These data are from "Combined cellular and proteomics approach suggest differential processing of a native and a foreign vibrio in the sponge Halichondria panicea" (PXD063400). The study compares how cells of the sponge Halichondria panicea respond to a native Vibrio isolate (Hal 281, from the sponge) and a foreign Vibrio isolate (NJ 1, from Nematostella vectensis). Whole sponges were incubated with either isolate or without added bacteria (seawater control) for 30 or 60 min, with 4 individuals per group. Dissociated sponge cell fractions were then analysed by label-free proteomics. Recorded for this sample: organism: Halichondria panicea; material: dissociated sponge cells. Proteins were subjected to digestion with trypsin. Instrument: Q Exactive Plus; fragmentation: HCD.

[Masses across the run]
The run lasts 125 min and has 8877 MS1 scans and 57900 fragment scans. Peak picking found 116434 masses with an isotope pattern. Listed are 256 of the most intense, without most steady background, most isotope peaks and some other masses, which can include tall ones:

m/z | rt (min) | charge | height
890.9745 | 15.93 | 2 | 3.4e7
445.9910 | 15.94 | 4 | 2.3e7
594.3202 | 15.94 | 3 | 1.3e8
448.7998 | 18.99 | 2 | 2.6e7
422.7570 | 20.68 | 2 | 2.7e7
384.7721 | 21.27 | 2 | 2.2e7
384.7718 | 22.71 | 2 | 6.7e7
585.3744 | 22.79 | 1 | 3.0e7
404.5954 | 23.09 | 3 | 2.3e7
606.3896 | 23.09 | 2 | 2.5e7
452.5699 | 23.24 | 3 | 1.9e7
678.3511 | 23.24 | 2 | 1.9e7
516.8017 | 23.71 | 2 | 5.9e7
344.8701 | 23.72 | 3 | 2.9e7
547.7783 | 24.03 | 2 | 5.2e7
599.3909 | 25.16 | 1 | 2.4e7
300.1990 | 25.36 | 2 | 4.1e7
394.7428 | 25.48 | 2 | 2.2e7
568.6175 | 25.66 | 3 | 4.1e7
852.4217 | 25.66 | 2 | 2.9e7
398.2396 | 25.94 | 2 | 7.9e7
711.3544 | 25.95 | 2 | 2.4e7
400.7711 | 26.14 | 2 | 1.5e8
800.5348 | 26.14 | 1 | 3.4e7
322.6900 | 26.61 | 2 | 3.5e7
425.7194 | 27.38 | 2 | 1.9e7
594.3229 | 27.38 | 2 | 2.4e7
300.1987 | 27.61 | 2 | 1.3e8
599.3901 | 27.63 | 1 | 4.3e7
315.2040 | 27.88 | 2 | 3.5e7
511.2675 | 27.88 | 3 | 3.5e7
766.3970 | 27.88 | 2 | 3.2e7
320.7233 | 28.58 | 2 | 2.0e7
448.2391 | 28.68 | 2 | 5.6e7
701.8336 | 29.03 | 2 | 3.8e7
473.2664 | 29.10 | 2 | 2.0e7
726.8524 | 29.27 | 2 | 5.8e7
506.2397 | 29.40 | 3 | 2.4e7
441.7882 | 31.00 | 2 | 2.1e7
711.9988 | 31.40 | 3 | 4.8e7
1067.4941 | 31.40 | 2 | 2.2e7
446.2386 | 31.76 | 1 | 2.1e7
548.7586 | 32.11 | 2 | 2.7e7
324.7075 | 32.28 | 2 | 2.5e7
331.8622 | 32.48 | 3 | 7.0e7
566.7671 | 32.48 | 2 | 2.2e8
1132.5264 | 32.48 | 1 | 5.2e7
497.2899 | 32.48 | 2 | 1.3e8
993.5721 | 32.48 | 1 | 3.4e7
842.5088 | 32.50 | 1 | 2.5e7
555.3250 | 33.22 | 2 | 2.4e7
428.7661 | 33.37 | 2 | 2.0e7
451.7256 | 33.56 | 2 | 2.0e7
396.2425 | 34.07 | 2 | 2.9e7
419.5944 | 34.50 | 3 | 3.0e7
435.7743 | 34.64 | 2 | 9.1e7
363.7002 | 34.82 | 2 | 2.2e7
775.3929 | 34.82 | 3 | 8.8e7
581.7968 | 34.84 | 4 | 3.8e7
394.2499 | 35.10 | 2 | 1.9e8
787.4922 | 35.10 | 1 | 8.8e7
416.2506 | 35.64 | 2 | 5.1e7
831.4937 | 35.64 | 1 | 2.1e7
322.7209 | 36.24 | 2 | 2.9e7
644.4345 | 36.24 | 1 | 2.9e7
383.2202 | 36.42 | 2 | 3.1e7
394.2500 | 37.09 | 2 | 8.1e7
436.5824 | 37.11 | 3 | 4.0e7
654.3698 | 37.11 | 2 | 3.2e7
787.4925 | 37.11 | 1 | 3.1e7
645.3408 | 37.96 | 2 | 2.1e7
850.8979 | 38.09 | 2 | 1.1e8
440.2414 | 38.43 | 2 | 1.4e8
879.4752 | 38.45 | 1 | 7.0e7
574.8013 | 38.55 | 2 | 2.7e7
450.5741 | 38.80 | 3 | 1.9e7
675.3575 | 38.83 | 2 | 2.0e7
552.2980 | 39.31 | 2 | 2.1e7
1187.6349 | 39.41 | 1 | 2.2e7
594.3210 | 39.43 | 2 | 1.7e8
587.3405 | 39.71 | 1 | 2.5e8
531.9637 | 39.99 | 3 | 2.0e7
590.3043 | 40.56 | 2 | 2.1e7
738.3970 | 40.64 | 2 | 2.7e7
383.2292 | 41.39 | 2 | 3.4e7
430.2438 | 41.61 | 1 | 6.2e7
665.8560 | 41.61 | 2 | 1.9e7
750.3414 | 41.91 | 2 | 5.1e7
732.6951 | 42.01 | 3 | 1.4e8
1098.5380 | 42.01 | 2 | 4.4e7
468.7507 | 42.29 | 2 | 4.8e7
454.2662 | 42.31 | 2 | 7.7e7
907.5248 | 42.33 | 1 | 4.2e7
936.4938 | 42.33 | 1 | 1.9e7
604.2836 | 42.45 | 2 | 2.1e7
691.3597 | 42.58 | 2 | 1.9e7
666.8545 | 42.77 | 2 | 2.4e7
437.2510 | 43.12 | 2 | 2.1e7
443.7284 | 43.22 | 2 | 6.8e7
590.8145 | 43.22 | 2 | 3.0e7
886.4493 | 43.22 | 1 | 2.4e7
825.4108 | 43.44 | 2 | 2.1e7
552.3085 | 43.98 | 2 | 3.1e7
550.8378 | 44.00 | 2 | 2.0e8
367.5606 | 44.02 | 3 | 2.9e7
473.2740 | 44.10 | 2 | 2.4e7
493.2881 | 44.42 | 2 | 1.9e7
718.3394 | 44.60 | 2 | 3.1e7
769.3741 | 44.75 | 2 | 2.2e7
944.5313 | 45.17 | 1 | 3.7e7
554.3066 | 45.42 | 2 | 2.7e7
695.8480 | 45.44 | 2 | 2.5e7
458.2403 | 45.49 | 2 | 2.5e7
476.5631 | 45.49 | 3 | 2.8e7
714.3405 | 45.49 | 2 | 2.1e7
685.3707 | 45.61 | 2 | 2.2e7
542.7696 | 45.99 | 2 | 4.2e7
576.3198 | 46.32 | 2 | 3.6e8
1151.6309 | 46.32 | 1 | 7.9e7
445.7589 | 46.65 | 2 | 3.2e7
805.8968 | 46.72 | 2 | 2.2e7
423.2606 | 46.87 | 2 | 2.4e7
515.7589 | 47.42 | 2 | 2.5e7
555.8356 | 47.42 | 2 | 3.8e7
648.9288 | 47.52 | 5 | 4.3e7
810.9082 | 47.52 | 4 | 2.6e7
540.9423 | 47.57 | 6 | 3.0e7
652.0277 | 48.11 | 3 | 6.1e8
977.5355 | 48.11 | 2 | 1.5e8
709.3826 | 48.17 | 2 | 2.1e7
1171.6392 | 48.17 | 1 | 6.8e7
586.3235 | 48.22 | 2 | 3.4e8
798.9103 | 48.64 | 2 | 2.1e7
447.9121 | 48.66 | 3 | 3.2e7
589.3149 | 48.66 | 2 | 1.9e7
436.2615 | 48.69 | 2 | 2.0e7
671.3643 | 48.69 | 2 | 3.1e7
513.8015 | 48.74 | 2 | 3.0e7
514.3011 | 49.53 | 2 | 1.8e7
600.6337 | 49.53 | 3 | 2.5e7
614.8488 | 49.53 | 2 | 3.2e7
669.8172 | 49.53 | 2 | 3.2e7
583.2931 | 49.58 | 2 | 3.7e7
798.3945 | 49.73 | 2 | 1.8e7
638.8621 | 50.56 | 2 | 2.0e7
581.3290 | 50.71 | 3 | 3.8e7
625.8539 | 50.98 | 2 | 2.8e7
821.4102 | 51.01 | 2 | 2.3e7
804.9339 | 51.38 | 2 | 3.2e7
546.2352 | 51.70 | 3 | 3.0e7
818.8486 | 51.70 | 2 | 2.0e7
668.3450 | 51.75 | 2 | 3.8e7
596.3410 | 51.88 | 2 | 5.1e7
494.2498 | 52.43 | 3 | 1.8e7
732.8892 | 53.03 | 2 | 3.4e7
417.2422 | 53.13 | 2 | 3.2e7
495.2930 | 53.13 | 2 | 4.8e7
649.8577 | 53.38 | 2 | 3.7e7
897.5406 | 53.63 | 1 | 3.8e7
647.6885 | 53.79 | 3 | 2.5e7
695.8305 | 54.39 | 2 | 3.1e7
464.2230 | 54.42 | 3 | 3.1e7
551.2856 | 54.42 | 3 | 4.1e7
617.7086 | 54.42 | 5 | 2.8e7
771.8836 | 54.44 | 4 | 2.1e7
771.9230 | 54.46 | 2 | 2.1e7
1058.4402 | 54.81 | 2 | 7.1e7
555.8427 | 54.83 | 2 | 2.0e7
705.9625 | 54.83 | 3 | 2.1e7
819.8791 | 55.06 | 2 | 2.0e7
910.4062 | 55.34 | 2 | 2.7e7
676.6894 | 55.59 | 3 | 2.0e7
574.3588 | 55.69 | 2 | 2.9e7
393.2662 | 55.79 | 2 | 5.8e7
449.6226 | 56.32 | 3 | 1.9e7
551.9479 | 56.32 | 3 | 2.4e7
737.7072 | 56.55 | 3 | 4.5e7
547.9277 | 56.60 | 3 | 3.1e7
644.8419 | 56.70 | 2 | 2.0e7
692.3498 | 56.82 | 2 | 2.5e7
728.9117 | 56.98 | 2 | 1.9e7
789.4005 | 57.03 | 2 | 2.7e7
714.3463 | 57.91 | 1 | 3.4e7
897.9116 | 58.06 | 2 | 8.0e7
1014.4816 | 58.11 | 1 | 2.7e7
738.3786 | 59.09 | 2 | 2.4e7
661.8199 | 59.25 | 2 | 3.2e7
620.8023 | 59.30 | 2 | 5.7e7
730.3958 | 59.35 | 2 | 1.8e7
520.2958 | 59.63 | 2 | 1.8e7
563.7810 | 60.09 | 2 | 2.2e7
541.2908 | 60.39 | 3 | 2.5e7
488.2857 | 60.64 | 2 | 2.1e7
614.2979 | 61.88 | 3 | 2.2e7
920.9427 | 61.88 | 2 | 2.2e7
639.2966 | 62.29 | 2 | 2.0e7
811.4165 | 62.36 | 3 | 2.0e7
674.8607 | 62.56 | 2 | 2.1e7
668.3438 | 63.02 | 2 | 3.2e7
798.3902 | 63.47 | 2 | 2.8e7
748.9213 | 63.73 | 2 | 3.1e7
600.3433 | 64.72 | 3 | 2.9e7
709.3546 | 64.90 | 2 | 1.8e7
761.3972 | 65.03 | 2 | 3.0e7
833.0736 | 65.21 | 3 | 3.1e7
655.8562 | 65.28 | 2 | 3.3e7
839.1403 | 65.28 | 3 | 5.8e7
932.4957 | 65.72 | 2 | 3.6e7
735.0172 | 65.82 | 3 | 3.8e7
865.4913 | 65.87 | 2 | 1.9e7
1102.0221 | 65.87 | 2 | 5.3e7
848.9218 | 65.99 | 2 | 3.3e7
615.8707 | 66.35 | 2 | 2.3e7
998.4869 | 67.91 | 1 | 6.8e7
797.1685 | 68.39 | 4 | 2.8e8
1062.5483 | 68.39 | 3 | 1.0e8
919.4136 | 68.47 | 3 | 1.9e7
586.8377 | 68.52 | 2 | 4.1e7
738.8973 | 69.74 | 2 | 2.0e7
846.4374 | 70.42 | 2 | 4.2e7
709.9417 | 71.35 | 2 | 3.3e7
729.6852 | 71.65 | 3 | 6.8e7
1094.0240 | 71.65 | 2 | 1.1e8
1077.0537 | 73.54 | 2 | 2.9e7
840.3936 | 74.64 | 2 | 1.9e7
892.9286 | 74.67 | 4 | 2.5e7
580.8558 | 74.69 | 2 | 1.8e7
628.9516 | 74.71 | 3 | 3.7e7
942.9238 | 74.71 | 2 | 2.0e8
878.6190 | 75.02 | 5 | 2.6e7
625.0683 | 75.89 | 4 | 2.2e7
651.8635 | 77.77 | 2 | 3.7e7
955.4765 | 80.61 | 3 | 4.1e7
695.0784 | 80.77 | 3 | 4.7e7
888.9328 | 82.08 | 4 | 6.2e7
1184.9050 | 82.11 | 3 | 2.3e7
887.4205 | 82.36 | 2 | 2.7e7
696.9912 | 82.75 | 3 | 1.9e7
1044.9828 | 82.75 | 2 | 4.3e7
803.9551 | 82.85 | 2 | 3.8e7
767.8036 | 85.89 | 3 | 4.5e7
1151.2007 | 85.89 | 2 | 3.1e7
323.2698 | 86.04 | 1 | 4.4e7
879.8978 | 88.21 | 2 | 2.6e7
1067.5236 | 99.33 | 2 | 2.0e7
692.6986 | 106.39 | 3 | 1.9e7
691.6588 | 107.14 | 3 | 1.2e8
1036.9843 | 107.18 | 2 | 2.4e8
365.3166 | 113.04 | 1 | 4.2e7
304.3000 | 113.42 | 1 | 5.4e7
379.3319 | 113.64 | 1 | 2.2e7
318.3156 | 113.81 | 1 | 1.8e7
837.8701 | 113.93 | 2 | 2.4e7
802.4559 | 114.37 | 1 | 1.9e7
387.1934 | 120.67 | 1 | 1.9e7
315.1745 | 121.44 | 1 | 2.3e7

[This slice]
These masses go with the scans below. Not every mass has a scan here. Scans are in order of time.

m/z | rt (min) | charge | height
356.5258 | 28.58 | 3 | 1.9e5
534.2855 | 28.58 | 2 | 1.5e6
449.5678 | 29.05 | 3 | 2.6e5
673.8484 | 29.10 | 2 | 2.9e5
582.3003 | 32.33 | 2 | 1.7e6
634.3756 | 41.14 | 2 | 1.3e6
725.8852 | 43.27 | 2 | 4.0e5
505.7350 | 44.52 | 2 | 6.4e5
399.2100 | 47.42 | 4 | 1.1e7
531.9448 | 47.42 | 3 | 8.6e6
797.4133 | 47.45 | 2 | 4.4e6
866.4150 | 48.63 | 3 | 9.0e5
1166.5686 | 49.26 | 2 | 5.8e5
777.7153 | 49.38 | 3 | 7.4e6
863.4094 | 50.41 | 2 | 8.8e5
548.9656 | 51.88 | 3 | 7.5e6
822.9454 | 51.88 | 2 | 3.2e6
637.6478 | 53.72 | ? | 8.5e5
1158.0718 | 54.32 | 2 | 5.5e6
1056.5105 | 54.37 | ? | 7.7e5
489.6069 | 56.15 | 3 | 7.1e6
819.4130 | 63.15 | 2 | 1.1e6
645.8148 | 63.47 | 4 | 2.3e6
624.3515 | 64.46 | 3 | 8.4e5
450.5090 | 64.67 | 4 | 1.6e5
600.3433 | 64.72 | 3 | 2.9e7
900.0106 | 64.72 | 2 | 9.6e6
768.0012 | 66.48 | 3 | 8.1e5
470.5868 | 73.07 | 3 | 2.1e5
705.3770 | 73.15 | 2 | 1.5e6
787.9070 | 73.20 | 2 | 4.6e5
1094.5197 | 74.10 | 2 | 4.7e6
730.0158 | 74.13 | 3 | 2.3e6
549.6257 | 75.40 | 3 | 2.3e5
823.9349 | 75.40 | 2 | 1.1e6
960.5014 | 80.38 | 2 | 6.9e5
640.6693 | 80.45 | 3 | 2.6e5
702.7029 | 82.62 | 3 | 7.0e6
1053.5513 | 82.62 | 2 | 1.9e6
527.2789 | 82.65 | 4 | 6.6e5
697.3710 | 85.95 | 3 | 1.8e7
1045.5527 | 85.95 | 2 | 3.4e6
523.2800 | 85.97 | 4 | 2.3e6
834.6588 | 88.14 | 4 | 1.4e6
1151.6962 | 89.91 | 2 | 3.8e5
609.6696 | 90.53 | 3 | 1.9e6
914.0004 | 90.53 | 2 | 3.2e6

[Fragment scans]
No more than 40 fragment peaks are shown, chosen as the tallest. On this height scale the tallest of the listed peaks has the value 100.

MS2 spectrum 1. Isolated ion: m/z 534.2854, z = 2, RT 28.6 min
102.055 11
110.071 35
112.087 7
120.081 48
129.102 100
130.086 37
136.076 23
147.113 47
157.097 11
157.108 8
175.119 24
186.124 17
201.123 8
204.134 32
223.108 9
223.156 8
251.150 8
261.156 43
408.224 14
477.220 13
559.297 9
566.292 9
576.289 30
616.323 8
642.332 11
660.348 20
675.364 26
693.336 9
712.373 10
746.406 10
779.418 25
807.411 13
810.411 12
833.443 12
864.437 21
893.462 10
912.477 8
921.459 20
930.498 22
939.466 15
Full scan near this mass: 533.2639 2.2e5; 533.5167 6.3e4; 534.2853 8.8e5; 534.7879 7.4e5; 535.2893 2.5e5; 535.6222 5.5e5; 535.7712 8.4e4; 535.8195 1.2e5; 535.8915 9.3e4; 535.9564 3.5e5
Marked peaks:
ion	m/z
y1 +K	147.11
y2 +G	204.13
y3 +G	261.16
y4 +F	408.22
y6 +GT	566.29
y8 +PF	810.41
b5	559.30
b6 +T	660.35
b7 +F	807.41
b8 +G	864.44
b9 +G	921.46
y1-H2O	129.10
y1-NH3	130.09
y2-H2O	186.12
y9-H2O	893.46
b6-H2O	642.33
a7	779.42
imm. R-NH3	112.09
imm. F	120.08
What it could be:
1) RTPFGTFGGK - near certain, 99%

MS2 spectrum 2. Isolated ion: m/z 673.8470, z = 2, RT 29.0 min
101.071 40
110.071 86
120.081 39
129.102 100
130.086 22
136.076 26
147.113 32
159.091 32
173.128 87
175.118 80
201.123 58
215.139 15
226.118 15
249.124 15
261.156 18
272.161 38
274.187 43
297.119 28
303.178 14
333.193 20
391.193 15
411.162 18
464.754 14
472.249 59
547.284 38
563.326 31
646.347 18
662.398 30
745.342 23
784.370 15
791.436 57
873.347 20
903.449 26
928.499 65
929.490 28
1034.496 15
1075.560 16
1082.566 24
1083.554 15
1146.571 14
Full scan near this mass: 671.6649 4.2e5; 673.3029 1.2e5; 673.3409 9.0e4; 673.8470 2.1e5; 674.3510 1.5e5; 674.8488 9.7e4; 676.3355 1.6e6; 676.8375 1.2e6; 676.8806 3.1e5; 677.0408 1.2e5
Marked peaks:
ion	m/z
y1 +R	175.12
y2 +Q	303.18
y4 +FL	563.33
y5 +V	662.40
y6 +E	791.44
y7 +H	928.50
y7++	464.75
y9 +AM[Oxidation]	1146.57
b2 +TV	201.12
b3 +A	272.16
b7	784.37
y9-CH4SO	1082.57
a2	173.13
imm. Q	101.07
imm. H	110.07
imm. F	120.08
What it could be:
1) TVAM[Oxidation]HEVFLQR - near certain, 99%

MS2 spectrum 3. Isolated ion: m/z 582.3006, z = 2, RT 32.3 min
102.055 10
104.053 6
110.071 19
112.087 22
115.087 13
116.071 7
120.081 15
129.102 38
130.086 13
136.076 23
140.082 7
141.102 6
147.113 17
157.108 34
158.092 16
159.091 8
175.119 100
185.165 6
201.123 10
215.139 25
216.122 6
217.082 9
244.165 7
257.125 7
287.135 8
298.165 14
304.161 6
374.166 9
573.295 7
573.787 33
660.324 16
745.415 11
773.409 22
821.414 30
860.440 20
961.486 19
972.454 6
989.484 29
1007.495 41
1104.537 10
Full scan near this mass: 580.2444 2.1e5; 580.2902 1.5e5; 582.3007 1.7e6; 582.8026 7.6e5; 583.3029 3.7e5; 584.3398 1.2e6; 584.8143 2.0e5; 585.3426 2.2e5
Marked peaks:
ion	m/z
y1 +R	175.12
y2 +E	304.16
y7	821.41
y8 +W	1007.50
b5	660.32
b6 +L	773.41
b7 +S	860.44
b8 +E	989.48
y1-H2O	157.11
y1-NH3	158.09
y2-NH3	287.14
y3-NH3	374.17
b8-NH3	972.45
a6	745.42
a8	961.49
parent-H2O++	573.30
parent-NH3++	573.79
int(LS)	201.12
int(SE)	217.08
imm. E	102.06
imm. R-NH3	112.09
imm. Y	136.08
imm. W	159.09
What it could be:
1) RWGPYLSER - near certain, 99%

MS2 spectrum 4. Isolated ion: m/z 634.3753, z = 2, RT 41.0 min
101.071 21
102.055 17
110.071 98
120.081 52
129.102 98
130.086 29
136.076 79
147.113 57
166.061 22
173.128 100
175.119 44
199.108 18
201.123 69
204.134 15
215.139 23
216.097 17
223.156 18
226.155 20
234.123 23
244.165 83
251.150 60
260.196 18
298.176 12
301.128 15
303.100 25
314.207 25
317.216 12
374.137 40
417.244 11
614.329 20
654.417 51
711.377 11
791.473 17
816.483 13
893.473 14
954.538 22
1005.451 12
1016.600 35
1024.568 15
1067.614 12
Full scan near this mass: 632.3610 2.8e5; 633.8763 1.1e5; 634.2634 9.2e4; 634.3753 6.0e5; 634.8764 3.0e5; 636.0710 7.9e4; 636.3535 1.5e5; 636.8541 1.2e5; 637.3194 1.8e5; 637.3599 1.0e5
Marked peaks:
ion	m/z
y1 +K	147.11
y2 +P	244.17
y6	654.42
y7 +H	791.47
y8 +Y	954.54
y9 +I	1067.61
b2 +SI	201.12
b3 +I	314.21
b5 +YH	614.33
b6 +P	711.38
y1-H2O	129.10
y1-NH3	130.09
y2-H2O	226.16
a2	173.13
int(PSI)	298.18
int(YH)	301.13
imm. H	110.07
imm. Y	136.08
What it could be:
1) SIIYHPSILPK - near certain, 99%

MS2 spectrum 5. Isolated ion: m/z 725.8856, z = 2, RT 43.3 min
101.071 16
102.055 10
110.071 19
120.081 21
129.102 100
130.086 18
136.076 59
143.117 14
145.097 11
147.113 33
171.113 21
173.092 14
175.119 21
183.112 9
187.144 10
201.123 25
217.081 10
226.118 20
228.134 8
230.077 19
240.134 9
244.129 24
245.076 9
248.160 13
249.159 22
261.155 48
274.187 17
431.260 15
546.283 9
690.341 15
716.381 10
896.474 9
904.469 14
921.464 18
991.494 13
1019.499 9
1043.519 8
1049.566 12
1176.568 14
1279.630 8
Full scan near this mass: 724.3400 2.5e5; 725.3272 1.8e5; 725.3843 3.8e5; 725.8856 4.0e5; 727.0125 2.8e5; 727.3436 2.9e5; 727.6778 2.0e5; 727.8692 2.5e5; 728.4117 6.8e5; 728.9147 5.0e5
Marked peaks:
ion	m/z
y1 +K	147.11
y2 +N	261.16
y4 +AV	431.26
y5 +D	546.28
y8 +DFL	921.46
y9 +K	1049.57
b2 +VA	171.11
b8	904.47
b9 +D	1019.50
y1-H2O	129.10
y1-NH3	130.09
y2-NH3	244.13
a2	143.12
parent-H2O++	716.38
imm. E	102.06
imm. F	120.08
What it could be:
1) VATEKDFLDAVNK picked at isotope +1 - near certain, 99%

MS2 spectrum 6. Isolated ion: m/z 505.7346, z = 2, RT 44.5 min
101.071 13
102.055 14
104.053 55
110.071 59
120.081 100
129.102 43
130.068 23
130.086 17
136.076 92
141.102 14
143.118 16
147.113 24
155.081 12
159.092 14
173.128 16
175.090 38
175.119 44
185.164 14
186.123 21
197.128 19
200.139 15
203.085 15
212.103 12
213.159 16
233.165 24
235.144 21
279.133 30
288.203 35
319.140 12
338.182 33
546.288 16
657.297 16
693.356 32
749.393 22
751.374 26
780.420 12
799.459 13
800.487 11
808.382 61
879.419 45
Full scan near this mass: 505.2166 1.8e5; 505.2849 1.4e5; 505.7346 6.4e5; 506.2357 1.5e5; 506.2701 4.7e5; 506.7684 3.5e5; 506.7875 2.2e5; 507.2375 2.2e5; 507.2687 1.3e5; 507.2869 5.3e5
Marked peaks:
ion	m/z
y1 +R	175.12
y2 +L	288.20
y4 +EE	546.29
y5 +F	693.36
y6 +D	808.38
y7 +A	879.42
b2 +MA	203.09
a2	175.09
imm. E	102.06
imm. M	104.05
imm. F	120.08
What it could be:
1) MADFEELR - near certain, 99%

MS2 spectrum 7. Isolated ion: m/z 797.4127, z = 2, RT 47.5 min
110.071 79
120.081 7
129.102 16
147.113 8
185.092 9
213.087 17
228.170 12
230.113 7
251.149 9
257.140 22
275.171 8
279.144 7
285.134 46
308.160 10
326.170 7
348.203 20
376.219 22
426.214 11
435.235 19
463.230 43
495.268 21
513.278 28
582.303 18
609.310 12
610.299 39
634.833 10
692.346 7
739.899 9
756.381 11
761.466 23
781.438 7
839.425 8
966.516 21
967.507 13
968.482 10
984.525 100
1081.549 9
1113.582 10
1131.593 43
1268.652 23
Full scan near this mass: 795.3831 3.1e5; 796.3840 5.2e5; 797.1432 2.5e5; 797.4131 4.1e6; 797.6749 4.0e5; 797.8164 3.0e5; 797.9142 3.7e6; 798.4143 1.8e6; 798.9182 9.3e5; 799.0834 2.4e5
Marked peaks:
ion	m/z
y1 +K	147.11
y2 +Q	275.17
y3 +T	376.22
y4 +H	513.28
y8	984.53
y9 +F	1131.59
y10 +H	1268.65
y10++	634.83
y12++ +PI	739.90
b2 +DP	213.09
b3 +I	326.17
b4 +H	463.23
b5 +F	610.30
b9	1081.55
y1-H2O	129.10
y4-H2O	495.27
y7-H2O++	435.24
y8-H2O	966.52
y8-NH3	967.51
y9-H2O	1113.58
b3-H2O	308.16
a2	185.09
a5	582.30
int(TQ)	230.11
int(IH)	251.15
int(HF-CO)	257.14
int(HF)	285.13
int(PIH)	348.20
int(PNFIH)	609.31
imm. H	110.07
imm. F	120.08
What it could be:
1) DPIHFPNFIHTQK - near certain, 99%

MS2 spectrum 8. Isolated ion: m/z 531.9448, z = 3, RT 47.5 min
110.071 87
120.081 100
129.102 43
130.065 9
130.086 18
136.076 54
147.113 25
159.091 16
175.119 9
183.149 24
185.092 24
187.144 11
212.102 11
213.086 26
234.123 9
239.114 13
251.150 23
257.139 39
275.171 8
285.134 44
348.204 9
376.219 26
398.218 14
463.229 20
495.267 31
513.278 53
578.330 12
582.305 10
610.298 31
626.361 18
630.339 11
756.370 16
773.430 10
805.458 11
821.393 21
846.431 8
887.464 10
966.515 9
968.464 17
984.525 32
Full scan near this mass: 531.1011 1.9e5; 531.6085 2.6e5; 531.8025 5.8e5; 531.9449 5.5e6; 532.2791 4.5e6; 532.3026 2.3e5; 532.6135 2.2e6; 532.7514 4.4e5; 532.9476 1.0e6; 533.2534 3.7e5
Same neutral mass as scan 7, in a different charge state and at about the same time. Shared peaks include that scan's b2, b4, b5, y1, y2, y3, y4 and y8.
Marked peaks:
ion	m/z
y1 +K	147.11
y2 +Q	275.17
y3 +T	376.22
y4 +H	513.28
y4++	257.14
y5 +I	626.36
y6 +F	773.43
y7 +N	887.46
y8 +P	984.53
b2 +DP	213.09
b4 +IH	463.23
b5 +F	610.30
b7 +PN	821.39
b8 +F	968.46
y1-H2O	129.10
y1-NH3	130.09
y4-H2O	495.27
y8-H2O	966.52
a2	185.09
a5	582.31
int(PN)	212.10
int(HT)	239.11
int(IH)	251.15
int(HF)	285.13
int(PIH)	348.20
int(IHF)	398.22
imm. H	110.07
imm. F	120.08
What it could be:
1) DPIHFPNFIHTQK - near certain, 99%

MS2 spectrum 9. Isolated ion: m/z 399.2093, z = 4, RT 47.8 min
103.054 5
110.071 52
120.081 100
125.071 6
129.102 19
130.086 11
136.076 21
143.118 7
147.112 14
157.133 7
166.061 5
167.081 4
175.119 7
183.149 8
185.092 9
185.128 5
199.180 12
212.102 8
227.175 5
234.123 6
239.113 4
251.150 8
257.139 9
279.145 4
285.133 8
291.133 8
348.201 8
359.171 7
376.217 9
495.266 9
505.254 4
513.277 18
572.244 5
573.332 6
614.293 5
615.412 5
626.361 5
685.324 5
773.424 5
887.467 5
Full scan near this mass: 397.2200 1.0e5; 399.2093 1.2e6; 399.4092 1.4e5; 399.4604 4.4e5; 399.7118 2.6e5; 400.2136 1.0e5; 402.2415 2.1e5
Same neutral mass as scan 7, in a different charge state and at about the same time. Shared peaks include that scan's y1, y3 and y4.
Marked peaks:
ion	m/z
y1 +K	147.11
y3 +TQ	376.22
y4 +H	513.28
y4++	257.14
y5 +I	626.36
y6 +F	773.42
y7 +N	887.47
y1-H2O	129.10
y1-NH3	130.09
y4-H2O	495.27
a2	185.09
int(PN)	212.10
int(HT)	239.11
int(IH)	251.15
int(HF)	285.13
int(PIH)	348.20
int(FPN)	359.17
imm. H	110.07
imm. F	120.08
What it could be:
1) DPIHFPNFIHTQK - near certain, 99%

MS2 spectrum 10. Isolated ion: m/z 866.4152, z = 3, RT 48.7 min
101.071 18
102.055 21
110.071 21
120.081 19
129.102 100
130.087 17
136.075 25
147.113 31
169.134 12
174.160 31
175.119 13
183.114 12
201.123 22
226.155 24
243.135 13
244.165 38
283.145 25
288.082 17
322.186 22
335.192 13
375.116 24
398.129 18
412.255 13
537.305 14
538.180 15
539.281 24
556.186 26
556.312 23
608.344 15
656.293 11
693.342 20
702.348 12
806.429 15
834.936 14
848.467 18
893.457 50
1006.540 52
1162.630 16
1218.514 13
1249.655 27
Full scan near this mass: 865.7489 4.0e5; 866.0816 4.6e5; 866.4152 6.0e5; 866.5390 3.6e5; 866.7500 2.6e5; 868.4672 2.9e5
Marked peaks:
ion	m/z
y1 +K	147.11
y3 +TS	335.19
y6 +KDD	693.34
y7 +L	806.43
y8 +S	893.46
y9 +I	1006.54
y11 +GV	1162.63
y12 +S	1249.66
b10	1218.51
y1-H2O	129.10
y1-NH3	130.09
b4-H2O	398.13
a1	102.06
imm. H	110.07
imm. Y	136.08
What it could be:
1) EGNDLYHEM[Oxidation]IESGVISLKDDTSK picked at isotope +1 - very likely, 90%

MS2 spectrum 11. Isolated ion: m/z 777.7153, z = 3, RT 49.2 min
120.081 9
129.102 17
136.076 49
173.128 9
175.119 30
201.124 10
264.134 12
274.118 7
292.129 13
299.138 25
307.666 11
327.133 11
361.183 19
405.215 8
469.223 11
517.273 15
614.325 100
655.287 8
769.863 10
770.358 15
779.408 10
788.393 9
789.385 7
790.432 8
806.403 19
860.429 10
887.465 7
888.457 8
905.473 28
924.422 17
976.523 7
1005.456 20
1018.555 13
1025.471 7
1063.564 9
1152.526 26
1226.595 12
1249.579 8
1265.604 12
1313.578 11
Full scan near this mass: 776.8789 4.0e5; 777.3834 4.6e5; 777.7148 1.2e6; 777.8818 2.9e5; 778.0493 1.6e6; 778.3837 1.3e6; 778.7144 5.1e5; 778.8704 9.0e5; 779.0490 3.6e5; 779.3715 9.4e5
Marked peaks:
ion	m/z
y1 +R	175.12
y3 +AD	361.18
b7	806.40
b7-H2O	788.39
b7-NH3	789.39
b8-NH3	860.43
imm. Y	136.08
What it could be:
1) KDLYANTALSGGTTM[Oxidation]YPGIADR - toss-up, 55%
2) something unlisted - toss-up, 45%

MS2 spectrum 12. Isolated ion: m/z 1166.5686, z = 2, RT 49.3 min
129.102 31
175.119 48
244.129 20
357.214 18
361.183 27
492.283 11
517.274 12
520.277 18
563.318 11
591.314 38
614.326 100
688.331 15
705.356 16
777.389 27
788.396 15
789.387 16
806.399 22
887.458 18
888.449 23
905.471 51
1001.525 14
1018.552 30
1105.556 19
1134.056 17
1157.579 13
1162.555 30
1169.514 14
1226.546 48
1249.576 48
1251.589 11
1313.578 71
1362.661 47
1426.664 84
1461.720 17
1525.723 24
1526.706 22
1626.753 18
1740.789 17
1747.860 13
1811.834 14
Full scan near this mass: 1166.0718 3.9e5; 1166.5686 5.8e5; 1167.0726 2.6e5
Marked peaks:
ion	m/z
y1 +R	175.12
y3 +AD	361.18
y15	1525.72
b2 +KD	244.13
b3 +L	357.21
b4 +Y	520.28
b5 +A	591.31
b6 +N	705.36
b7 +T	806.40
y18-CH4SO	1747.86
b6-NH3	688.33
b7-H2O	788.40
a4	492.28
a5	563.32
What it could be:
1) KDLYANTALSGGTTM[Oxidation]YPGIADR picked at isotope +1 - very likely, 85%
2) something unlisted - long shot, 15%

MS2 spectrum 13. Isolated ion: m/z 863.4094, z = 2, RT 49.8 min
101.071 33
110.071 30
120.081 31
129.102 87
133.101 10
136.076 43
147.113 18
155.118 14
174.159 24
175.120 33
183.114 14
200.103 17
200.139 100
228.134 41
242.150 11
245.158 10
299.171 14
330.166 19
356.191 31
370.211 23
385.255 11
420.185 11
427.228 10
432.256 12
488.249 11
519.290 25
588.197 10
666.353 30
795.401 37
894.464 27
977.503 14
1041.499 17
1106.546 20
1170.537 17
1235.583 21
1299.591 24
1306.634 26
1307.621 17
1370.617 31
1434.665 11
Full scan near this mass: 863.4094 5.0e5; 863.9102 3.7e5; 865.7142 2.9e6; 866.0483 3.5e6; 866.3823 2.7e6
Marked peaks:
ion	m/z
y1 +K	147.11
y6	666.35
y7 +E	795.40
y8 +V	894.46
y9 +M[Oxidation]	1041.50
y10 +E	1170.54
y11 +E	1299.59
y12 +A	1370.62
b2 +NI	228.13
b3 +Q	356.19
b4 +A	427.23
y1-H2O	129.10
y10-CH4SO	1106.55
y11-CH4SO	1235.58
a2	200.14
int(QA)	200.10
int(IQ)	242.15
imm. Q	101.07
imm. F	120.08
What it could be:
1) NIQAEEM[Oxidation]VEFDSGIK - very likely, 90%

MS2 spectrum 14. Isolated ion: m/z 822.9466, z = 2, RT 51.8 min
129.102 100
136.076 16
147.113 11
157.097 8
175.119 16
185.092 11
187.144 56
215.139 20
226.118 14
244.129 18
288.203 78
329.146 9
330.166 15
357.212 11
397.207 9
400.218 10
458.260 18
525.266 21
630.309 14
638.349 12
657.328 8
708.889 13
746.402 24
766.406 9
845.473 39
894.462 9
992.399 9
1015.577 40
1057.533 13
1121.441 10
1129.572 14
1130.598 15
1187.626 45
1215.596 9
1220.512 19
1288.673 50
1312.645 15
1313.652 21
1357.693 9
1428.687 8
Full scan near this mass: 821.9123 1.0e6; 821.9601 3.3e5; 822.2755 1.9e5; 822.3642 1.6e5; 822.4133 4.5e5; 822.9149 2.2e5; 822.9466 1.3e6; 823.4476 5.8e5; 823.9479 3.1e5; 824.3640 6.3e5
Marked peaks:
ion	m/z
y1 +R	175.12
y2 +L	288.20
y6	746.40
y9 +GVI	1015.58
y10 +D	1130.60
y11 +G	1187.63
y12 +T	1288.67
y13++ +K	708.89
y14++ +D	766.41
b3 +LDK	357.21
b4 +T	458.26
b6 +GD	630.31
b13	1357.69
int(GV-CO)	129.10
int(GV)	157.10
int(IT-CO)	187.14
int(IT)	215.14
int(DK)	244.13
int(GDGV)	329.15
What it could be:
1) LDKTGDGVITIEDLR - near certain, 98%

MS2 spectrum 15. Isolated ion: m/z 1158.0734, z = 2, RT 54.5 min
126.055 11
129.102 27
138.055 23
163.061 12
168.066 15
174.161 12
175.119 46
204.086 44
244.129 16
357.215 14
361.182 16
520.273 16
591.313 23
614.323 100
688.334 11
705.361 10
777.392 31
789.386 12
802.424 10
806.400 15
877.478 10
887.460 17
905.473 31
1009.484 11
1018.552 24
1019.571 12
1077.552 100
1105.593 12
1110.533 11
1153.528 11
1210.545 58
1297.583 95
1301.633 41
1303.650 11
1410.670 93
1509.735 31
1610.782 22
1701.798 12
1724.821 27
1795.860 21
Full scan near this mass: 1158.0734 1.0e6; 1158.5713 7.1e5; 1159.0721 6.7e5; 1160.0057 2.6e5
Marked peaks:
ion	m/z
y1 +R	175.12
y3 +AD	361.18
y15	1509.74
y16 +T	1610.78
y17 +N	1724.82
y18 +A	1795.86
b2 +KD	244.13
b3 +L	357.22
b4 +Y	520.27
b5 +A	591.31
b6 +N	705.36
b7 +T	806.40
b10 +ALS	1077.55
b6-NH3	688.33
b7-NH3	789.39
What it could be:
1) KDLYANTALSGGTTMYPGIADR - very likely, 90%

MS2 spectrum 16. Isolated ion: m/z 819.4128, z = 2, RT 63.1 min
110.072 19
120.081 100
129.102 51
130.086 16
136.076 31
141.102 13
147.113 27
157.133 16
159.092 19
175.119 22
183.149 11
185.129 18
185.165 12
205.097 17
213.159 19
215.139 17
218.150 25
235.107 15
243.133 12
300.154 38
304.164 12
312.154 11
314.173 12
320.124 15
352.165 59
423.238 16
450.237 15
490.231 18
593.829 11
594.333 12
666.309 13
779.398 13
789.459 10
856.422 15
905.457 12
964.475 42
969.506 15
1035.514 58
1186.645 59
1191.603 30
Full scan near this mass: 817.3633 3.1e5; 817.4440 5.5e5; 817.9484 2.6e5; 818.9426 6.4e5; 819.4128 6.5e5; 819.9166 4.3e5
Marked peaks:
ion	m/z
y1 +K	147.11
y2 +A	218.15
y4 +TM	450.24
y6 +TD	666.31
y7 +L	779.40
y9 +GQ	964.48
y10 +A	1035.51
y12 +GV	1191.60
b2 +LA	185.13
b3 +D	300.15
y1-H2O	129.10
y1-NH3	130.09
a2	157.13
int(FG)	205.10
int(LT)	215.14
int(FGV)	304.16
int(DFG)	320.12
imm. F	120.08
What it could be:
1) LADFGVAGQLTDTMAK - near certain, 99%

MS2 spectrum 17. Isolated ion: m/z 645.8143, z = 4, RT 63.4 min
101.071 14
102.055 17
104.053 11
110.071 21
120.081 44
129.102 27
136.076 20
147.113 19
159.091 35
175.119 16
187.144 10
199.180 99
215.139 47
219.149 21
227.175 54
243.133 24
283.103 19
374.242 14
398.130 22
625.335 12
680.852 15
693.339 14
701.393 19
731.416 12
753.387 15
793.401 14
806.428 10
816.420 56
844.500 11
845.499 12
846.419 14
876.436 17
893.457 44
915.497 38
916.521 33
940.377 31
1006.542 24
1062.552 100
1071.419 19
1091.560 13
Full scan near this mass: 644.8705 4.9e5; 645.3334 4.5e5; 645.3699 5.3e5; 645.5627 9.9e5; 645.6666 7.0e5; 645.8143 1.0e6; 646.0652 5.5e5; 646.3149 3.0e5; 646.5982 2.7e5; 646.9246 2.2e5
Marked peaks:
ion	m/z
y1 +K	147.11
y6	693.34
y7 +L	806.43
y8 +S	893.46
y9 +I	1006.54
y12++ +SGV	625.34
y16++	876.44
y1-H2O	129.10
y13-H2O++	680.85
b3-H2O	283.10
b4-H2O	398.13
b8-H2O	940.38
b9-H2O	1071.42
a1	102.06
imm. M	104.05
imm. H	110.07
imm. Y	136.08
What it could be:
1) EGNDLYHEMIESGVISLKDDTSK - very likely, 90%

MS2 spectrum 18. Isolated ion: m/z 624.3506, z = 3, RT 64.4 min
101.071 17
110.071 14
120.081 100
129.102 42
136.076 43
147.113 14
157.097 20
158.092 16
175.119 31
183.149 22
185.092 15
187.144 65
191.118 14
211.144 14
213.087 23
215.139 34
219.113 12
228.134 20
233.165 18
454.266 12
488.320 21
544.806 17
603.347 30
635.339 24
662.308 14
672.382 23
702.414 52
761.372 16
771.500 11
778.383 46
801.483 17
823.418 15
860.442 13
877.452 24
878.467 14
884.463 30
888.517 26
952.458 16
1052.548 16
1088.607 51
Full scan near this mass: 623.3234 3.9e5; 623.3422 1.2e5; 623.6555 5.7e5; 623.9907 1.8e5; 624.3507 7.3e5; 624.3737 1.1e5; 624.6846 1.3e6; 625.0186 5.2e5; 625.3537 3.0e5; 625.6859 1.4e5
Marked peaks:
ion	m/z
y1 +R	175.12
y4 +LTV	488.32
y5 +D	603.35
y6 +V	702.41
y7 +V	801.48
y8 +S	888.52
b2 +AF	219.11
b6	672.38
b8 +PD	884.46
y1-NH3	158.09
b10-H2O	1052.55
a2	191.12
imm. F	120.08
What it could be:
1) AFRVPTPDVSVVDLTVR - near certain, 99%

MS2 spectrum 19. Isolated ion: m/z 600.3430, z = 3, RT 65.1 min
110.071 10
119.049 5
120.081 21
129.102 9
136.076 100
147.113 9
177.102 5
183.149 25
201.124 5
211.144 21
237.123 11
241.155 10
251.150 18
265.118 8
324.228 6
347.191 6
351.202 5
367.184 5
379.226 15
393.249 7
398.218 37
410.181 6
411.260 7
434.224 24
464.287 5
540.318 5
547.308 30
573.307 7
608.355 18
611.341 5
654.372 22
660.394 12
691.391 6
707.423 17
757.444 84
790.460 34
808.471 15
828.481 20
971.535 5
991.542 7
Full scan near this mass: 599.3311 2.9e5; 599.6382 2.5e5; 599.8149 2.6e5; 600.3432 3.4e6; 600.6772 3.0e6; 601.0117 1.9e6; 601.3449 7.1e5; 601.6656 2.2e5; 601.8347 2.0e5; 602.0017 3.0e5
Marked peaks:
ion	m/z
y1 +K	147.11
y3 +AE	347.19
y4 +S	434.22
y5 +I	547.31
y6 +I	660.39
y7 +P	757.44
y7++	379.23
y8 +A	828.48
y9 +Y	991.54
b2 +IH	251.15
b3 +F	398.22
b5 +PL	608.36
b6 +V	707.42
b7 +T	808.47
b8 +Y	971.54
y1-H2O	129.10
b7-H2O	790.46
int(PL-CO)	183.15
int(VT)	201.12
int(PL)	211.14
int(TY-CO)	237.12
int(TY)	265.12
int(PII)	324.23
int(PLVT)	411.26
int(PIISAE)	611.34
imm. H	110.07
imm. F	120.08
imm. Y	136.08
What it could be:
1) IHFPLVTYAPIISAEK - near certain, 99%

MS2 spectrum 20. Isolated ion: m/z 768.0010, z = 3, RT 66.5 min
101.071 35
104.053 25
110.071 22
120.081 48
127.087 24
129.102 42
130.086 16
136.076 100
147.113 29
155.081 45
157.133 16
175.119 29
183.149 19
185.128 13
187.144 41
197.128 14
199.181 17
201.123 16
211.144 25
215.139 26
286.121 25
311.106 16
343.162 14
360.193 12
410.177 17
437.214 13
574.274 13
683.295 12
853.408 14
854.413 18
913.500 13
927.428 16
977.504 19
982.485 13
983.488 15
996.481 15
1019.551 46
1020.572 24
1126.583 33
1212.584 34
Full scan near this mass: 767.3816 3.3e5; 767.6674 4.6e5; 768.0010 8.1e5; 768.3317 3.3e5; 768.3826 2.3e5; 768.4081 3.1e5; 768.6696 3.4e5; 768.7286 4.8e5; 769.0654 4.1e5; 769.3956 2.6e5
Marked peaks:
ion	m/z
y1 +R	175.12
y3 +FD	437.21
y4 +H	574.27
b2 +GP	155.08
b3 +M	286.12
a2	127.09
int(QDV)	343.16
int(VYM[Oxidation])	410.18
imm. Q	101.07
imm. M	104.05
imm. H	110.07
imm. F	120.08
imm. Y	136.08
What it could be:
1) GPMLMQDVVYM[Oxidation]DEMAHFDR picked at isotope +1 - long shot, 30%
2) GPMLMQDVVYMDEM[Oxidation]AHFDR picked at isotope +1 - long shot, 15%
3) GPMLM[Oxidation]QDVVYMDEMAHFDR picked at isotope +1 - long shot, 10%
4) something unlisted - toss-up, 45%
The peaks do not settle the modification site.

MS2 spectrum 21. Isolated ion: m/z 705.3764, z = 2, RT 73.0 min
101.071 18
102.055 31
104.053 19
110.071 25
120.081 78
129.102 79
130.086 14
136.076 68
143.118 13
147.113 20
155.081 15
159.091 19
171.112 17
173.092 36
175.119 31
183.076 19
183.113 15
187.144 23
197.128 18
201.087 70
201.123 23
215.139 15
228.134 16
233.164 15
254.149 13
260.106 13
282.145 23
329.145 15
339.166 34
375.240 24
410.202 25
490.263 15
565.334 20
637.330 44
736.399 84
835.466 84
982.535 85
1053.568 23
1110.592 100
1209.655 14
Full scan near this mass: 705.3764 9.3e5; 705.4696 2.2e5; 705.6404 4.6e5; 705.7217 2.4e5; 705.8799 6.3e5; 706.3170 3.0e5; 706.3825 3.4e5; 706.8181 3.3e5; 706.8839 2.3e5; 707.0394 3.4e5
Marked peaks:
ion	m/z
y1 +R	175.12
y4 +DVT	490.26
y5 +F	637.33
y6 +V	736.40
y7 +V	835.47
y8 +F	982.54
y9 +A	1053.57
y10 +G	1110.59
y11 +V	1209.66
b2 +EA	201.09
b2-H2O	183.08
b3-H2O	282.15
b4-H2O	339.17
b5-H2O	410.20
a1	102.06
a2	173.09
int(AV-CO)	143.12
int(AV)	171.11
int(VT-H2O)	183.11
int(VT)	201.12
int(AVG)	228.13
imm. F	120.08
What it could be:
1) EAVGAFVVFDVTR - near certain, 99%

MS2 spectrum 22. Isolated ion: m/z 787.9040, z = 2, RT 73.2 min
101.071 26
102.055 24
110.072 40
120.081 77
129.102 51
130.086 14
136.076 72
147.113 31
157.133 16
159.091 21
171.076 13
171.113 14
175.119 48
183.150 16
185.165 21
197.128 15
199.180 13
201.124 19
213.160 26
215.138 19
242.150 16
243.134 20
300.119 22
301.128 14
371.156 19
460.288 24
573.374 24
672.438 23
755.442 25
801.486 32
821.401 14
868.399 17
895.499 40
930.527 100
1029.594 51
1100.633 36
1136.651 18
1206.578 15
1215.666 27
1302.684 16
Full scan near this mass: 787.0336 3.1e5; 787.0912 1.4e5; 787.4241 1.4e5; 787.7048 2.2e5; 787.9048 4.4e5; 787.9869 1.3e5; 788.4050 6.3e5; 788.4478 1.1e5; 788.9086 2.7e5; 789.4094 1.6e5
Marked peaks: none made
What it could be: unidentified

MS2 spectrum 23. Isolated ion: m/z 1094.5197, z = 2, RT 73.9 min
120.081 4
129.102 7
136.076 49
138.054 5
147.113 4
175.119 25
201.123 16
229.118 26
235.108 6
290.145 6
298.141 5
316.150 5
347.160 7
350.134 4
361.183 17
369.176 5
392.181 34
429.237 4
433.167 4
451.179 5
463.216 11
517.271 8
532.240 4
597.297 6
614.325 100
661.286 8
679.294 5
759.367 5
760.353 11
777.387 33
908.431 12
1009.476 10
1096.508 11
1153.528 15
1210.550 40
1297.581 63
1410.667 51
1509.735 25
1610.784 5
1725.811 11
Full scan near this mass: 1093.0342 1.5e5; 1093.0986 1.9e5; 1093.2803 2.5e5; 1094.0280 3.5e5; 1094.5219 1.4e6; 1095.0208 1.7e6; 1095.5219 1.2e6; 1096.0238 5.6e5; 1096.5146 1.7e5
Compared with scan 15, this peptide measures about 127.11 Da lighter. The peaks in common include scan 15's y1, y3, y15 and y16. Moved by the same mass: scan 15's b7 to 679.29 (b6 here).
Marked peaks:
ion	m/z
y1 +R	175.12
y2 +D	290.15
y3 +A	361.18
y15	1509.74
y16 +T	1610.78
y17 +N[Deamidated]	1725.81
b2 +DL	229.12
b3 +Y	392.18
b4 +A	463.22
b6 +N[Deamidated]T	679.29
b6-H2O	661.29
a2	201.12
int(YAN[Deamidated])	350.13
int(YAN[Deamidated]T)	451.18
imm. Y	136.08
What it could be:
1) DLYAN[Deamidated]TALSGGTTMYPGIADR - very likely, 90%

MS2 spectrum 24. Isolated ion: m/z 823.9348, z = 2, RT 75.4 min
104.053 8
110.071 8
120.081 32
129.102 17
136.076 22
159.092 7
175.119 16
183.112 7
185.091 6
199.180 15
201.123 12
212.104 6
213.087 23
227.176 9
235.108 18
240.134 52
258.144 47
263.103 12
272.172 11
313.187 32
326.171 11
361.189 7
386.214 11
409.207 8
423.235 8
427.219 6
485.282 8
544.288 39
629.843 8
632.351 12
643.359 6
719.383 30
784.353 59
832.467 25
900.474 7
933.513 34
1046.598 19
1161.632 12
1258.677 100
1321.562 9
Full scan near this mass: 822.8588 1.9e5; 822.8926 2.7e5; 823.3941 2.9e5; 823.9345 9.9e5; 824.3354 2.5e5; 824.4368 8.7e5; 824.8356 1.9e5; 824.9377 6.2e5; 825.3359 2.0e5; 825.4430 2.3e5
Marked peaks:
ion	m/z
y1 +R	175.12
y2 +P	272.17
y3 +N	386.21
y4 +V	485.28
y5 +F	632.35
y6 +S	719.38
y7 +L	832.47
y8 +T	933.51
y9 +L	1046.60
y10 +D	1161.63
y11 +P	1258.68
y11++	629.84
b2 +LS	201.12
b3 +G	258.14
b2-H2O	183.11
b3-H2O	240.13
int(PD-CO)	185.09
int(NP)	212.10
int(PD)	213.09
int(SF)	235.11
int(PDL)	326.17
int(FVN)	361.19
int(PDLT)	427.22
imm. M	104.05
imm. F	120.08
What it could be:
1) LSGMPDLTLSFVNPR - near certain, 99%

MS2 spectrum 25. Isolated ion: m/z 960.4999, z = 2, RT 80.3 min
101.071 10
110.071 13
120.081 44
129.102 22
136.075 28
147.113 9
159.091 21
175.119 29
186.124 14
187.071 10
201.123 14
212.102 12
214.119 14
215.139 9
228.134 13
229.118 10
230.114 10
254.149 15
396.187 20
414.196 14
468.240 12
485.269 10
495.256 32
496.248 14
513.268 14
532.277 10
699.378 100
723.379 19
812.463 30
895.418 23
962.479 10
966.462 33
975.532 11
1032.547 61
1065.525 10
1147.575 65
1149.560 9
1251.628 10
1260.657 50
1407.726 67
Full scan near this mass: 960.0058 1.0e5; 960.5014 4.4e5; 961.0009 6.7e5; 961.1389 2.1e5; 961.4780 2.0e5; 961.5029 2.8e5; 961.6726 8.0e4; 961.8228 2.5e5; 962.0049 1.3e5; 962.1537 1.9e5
Marked peaks:
ion	m/z
y1 +R	175.12
y8	975.53
y9 +G	1032.55
y10 +D	1147.58
y11 +L	1260.66
y12 +F	1407.73
b2 +EG	187.07
b4 +IN	414.20
b5 +V	513.27
b4-H2O	396.19
b5-H2O	495.26
a5	485.27
int(NV-CO)	186.12
int(LD-CO)	201.12
int(NV)	214.12
int(IN)	228.13
int(LD)	229.12
imm. F	120.08
What it could be:
1) EGINVFLDGFVPTENLR - near certain, 99%

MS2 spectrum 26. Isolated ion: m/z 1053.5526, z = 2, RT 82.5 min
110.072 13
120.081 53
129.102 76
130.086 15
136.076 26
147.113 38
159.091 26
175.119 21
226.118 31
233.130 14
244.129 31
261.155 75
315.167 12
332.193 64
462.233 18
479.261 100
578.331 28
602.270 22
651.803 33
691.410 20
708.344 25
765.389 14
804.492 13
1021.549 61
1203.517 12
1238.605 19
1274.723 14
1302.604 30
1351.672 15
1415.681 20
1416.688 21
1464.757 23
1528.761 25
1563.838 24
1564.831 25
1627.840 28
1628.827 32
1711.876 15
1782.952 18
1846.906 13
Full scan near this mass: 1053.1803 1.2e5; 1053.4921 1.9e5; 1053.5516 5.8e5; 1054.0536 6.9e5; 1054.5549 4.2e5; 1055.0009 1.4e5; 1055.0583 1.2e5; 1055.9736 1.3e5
Marked peaks:
ion	m/z
y1 +K	147.11
y2 +N	261.16
y3 +A	332.19
y4 +F	479.26
y5 +V	578.33
y6 +L	691.41
y7 +L	804.49
b10++	602.27
b11 +V	1302.60
b11++	651.80
b12 +L	1415.68
b12++	708.34
b13 +L	1528.76
b14 +V	1627.84
y1-H2O	129.10
y1-NH3	130.09
y2-NH3	244.13
y3-NH3	315.17
y4-NH3	462.23
b11-CH4SO	1238.61
b14-CH4SO	1563.84
a2	233.13
parent-CH4SO++	1021.55
imm. F	120.08
b12 M+1	1416.69
b14-CH4SO M+1	1564.83
What it could be:
1) M[Oxidation]LNEDELRDAVLLVFANK - very likely, 90%

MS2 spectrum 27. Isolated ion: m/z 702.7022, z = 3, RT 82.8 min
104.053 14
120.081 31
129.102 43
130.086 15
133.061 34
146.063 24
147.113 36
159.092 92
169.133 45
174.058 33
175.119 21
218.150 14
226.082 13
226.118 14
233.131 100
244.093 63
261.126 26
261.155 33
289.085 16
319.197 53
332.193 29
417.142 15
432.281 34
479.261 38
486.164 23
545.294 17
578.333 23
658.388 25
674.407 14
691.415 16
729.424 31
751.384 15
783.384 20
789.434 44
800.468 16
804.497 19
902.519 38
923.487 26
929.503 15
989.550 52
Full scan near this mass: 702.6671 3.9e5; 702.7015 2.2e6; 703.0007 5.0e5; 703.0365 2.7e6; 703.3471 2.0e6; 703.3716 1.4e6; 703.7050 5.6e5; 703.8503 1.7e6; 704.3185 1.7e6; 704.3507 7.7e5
Same neutral mass as scan 26, in a different charge state and at about the same time. Shared peaks include that scan's y1, y2, y3, y4, y5, y6 and y7.
Marked peaks:
ion	m/z
y1 +K	147.11
y2 +N	261.16
y3 +A	332.19
y4 +F	479.26
y5 +V	578.33
y6 +L	691.42
y7 +L	804.50
b2 +M[Oxidation]L	261.13
y1-H2O	129.10
y1-NH3	130.09
a2	233.13
imm. M	104.05
imm. F	120.08
What it could be:
1) M[Oxidation]LNEDELRDAVLLVFANK - very likely, 90%

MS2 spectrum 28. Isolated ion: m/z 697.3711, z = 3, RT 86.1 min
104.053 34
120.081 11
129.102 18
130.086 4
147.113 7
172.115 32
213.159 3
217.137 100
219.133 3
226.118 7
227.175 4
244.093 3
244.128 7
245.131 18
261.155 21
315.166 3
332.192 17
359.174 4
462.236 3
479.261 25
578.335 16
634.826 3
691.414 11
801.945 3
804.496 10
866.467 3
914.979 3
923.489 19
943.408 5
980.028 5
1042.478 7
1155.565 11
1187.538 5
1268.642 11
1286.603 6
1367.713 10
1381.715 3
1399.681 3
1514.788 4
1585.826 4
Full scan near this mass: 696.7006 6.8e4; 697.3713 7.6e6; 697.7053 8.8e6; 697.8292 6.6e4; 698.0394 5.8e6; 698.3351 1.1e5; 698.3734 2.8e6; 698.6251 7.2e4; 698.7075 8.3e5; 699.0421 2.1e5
Compared with scan 27, the neutral mass is about 15.99 Da lighter. The peaks in common include that scan's y1, y2, y3, y4, y6 and y7. Moved by the same mass: that scan's b2 to 245.13.
Marked peaks:
ion	m/z
y1 +K	147.11
y2 +N	261.16
y3 +A	332.19
y4 +F	479.26
y6 +LV	691.41
y7 +L	804.50
y14++	801.95
y15++ +E	866.47
y16++ +N	923.49
y17++ +L	980.03
b2 +ML	245.13
b3 +N	359.17
b10	1187.54
b11 +V	1286.60
b12 +L	1399.68
y1-H2O	129.10
y1-NH3	130.09
y2-NH3	244.13
y3-NH3	315.17
y4-NH3	462.24
y16-NH3++	914.98
a2	217.14
int(VL)	213.16
int(LL)	227.18
int(NE)	244.09
imm. M	104.05
imm. F	120.08
What it could be:
1) MLNEDELRDAVLLVFANK - near certain, 99%

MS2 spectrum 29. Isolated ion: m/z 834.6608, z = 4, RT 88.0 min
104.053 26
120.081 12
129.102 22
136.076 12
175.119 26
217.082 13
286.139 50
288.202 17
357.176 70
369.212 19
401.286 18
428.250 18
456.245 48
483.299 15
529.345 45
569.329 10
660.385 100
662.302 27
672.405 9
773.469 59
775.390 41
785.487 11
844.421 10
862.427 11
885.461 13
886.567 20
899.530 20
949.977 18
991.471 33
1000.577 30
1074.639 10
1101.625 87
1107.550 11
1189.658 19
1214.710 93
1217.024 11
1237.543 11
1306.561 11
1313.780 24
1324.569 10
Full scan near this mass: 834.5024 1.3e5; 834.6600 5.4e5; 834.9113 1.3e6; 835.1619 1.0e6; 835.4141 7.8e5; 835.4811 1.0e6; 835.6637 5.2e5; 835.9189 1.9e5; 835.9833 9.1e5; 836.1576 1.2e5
Marked peaks:
ion	m/z
y1 +R	175.12
y2 +L	288.20
y3 +L	401.29
y4 +Q	529.35
y5 +M	660.39
y6 +I	773.47
y9 +STL	1074.64
y10 +D	1189.66
b22-NH3++	1217.02
imm. M	104.05
imm. F	120.08
imm. Y	136.08
What it could be:
1) QAFEEAIAELDTLGEESYKDSTLIMQLLR, carrying a sodium ion in place of a proton (+21.982 Da) at an undetermined site - toss-up, 40%
2) something unlisted - toss-up, 60%

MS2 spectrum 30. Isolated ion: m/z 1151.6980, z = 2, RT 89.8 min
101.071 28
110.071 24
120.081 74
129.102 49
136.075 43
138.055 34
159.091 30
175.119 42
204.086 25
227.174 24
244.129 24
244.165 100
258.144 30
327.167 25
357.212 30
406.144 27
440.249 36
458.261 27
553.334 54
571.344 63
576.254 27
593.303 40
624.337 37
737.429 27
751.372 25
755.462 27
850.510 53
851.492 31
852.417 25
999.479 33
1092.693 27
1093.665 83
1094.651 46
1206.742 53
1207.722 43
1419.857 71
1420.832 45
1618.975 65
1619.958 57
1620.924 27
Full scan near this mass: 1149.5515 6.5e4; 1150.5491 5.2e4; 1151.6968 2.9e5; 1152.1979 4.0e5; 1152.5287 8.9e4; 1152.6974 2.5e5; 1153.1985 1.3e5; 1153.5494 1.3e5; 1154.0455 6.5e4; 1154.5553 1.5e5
Marked peaks:
ion	m/z
y2 +PK	244.17
y10	1093.67
y11 +L	1206.74
y14 +GGV	1419.86
b2 +LL	227.17
b6	571.34
b8 +IA	755.46
y1-H2O	129.10
b6-H2O	553.33
int(SGV)	244.13
int(LSG)	258.14
int(LSGV)	357.21
int(PN[Deamidated]IQAV)	624.34
imm. Q	101.07
What it could be:
1) LLSGVTIAQGGVLPN[Deamidated]IQAVLLPK - toss-up, 55%
2) LLSGVTIAQGGVLPNIQ[Deamidated]AVLLPK - long shot, 30%
3) something unlisted - long shot, 15%
The peaks do not settle the modification site.

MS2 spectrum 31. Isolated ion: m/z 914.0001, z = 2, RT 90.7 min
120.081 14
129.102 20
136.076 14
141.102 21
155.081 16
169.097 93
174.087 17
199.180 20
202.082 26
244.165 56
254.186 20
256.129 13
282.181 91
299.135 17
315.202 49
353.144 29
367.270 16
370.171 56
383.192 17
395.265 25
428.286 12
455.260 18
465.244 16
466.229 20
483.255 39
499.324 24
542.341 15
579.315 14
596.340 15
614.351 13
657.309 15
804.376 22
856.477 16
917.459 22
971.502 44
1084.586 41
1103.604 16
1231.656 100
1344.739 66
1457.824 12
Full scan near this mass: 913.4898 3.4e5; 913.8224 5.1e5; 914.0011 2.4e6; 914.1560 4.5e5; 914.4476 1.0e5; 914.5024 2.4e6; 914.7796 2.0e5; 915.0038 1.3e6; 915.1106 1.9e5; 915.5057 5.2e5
Marked peaks:
ion	m/z
y2 +PK	244.17
y3 +A	315.20
y4 +I	428.29
y5 +A	499.32
y6 +D	614.35
y10	1084.59
y11 +F	1231.66
y12 +L	1344.74
y13 +I	1457.82
b2 +NS	202.08
b3 +P	299.14
b4 +A	370.17
b5 +I	483.26
b6 +L	596.34
y1-H2O	129.10
b4-NH3	353.14
b5-H2O	465.24
b5-NH3	466.23
b6-NH3	579.32
a2	174.09
a5	455.26
int(PA-CO)	141.10
int(PA)	169.10
int(SPA)	256.13
int(PAI)	282.18
int(PAIL)	395.27
imm. F	120.08
What it could be:
1) NSPAILFIDEIDAIAPK - near certain, 99%

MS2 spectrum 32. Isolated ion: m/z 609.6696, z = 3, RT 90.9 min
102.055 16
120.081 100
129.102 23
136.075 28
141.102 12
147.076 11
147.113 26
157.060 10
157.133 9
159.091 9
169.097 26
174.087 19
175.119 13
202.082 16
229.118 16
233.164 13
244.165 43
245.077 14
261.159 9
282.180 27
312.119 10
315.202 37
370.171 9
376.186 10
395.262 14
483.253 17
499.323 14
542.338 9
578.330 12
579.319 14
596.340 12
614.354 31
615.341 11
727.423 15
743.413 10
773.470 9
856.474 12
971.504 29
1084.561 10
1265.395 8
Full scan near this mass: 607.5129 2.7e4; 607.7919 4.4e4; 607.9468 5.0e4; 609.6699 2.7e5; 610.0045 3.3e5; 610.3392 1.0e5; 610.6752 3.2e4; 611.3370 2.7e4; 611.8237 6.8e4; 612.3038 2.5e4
The same neutral mass as scan 31, at another charge and at about the same time. The peaks in common include scan 31's b2, b4, b5, b6, y2, y3, y5 and y6.
Marked peaks:
ion	m/z
y1 +K	147.11
y2 +P	244.17
y3 +A	315.20
y5 +AI	499.32
y6 +D	614.35
y8 +EI	856.47
b2 +NS	202.08
b4 +PA	370.17
b5 +I	483.25
b6 +L	596.34
b7 +F	743.41
y1-H2O	129.10
b6-H2O	578.33
b6-NH3	579.32
a2	174.09
int(PA-CO)	141.10
int(PA)	169.10
int(ID)	229.12
int(LF-CO)	233.16
int(DE)	245.08
int(LF)	261.16
int(PAI)	282.18
int(FID)	376.19
int(PAIL)	395.26
imm. E	102.06
imm. F	120.08
What it could be:
1) NSPAILFIDEIDAIAPK - near certain, 99%

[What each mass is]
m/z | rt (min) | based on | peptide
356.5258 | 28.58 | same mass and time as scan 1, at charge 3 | RTPFGTFGGK
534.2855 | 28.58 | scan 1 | RTPFGTFGGK
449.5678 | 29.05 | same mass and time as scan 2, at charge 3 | TVAM[Oxidation]HEVFLQR
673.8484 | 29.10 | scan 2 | TVAM[Oxidation]HEVFLQR
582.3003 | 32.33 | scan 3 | RWGPYLSER
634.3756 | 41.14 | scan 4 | SIIYHPSILPK
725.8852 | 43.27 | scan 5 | VATEKDFLDAVNK picked at isotope +1
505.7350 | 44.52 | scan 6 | MADFEELR
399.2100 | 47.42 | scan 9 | DPIHFPNFIHTQK
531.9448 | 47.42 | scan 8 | DPIHFPNFIHTQK
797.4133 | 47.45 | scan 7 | DPIHFPNFIHTQK
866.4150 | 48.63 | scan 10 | EGNDLYHEM[Oxidation]IESGVISLKDDTSK picked at isotope +1
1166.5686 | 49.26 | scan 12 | KDLYANTALSGGTTM[Oxidation]YPGIADR picked at isotope +1
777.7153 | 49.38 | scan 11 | KDLYANTALSGGTTM[Oxidation]YPGIADR (uncertain)
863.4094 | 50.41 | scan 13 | NIQAEEM[Oxidation]VEFDSGIK
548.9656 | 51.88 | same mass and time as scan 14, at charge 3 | LDKTGDGVITIEDLR
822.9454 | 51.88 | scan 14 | LDKTGDGVITIEDLR
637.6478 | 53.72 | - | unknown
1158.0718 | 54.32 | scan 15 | KDLYANTALSGGTTMYPGIADR
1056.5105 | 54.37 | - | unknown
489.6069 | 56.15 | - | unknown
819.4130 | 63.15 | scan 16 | LADFGVAGQLTDTMAK
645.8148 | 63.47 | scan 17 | EGNDLYHEMIESGVISLKDDTSK
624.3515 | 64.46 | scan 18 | AFRVPTPDVSVVDLTVR
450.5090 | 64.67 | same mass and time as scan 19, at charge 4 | IHFPLVTYAPIISAEK
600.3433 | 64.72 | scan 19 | IHFPLVTYAPIISAEK
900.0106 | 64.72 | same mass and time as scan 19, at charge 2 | IHFPLVTYAPIISAEK
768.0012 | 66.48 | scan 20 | GPMLMQDVVYM[Oxidation]DEMAHFDR picked at isotope +1 (only a guess)
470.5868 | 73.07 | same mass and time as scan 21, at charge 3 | EAVGAFVVFDVTR
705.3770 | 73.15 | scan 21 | EAVGAFVVFDVTR
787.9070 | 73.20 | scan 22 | unknown
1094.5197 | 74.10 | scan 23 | DLYAN[Deamidated]TALSGGTTMYPGIADR
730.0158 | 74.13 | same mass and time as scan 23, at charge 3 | DLYAN[Deamidated]TALSGGTTMYPGIADR
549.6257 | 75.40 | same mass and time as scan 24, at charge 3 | LSGMPDLTLSFVNPR
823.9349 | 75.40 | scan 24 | LSGMPDLTLSFVNPR
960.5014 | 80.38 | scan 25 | EGINVFLDGFVPTENLR
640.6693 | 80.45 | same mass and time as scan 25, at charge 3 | EGINVFLDGFVPTENLR
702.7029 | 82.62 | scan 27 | M[Oxidation]LNEDELRDAVLLVFANK
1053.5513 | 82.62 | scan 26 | M[Oxidation]LNEDELRDAVLLVFANK
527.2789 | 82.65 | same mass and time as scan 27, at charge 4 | M[Oxidation]LNEDELRDAVLLVFANK
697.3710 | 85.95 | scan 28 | MLNEDELRDAVLLVFANK
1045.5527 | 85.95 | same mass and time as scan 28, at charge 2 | MLNEDELRDAVLLVFANK
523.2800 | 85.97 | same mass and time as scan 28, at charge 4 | MLNEDELRDAVLLVFANK
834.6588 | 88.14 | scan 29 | QAFEEAIAELDTLGEESYKDSTLIMQLLR with a sodium ion in place of a proton (+21.982 Da) (unlocalised) (only a guess)
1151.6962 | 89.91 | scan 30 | LLSGVTIAQGGVLPN[Deamidated]IQAVLLPK (site uncertain)
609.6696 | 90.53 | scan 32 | NSPAILFIDEIDAIAPK
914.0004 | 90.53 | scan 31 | NSPAILFIDEIDAIAPK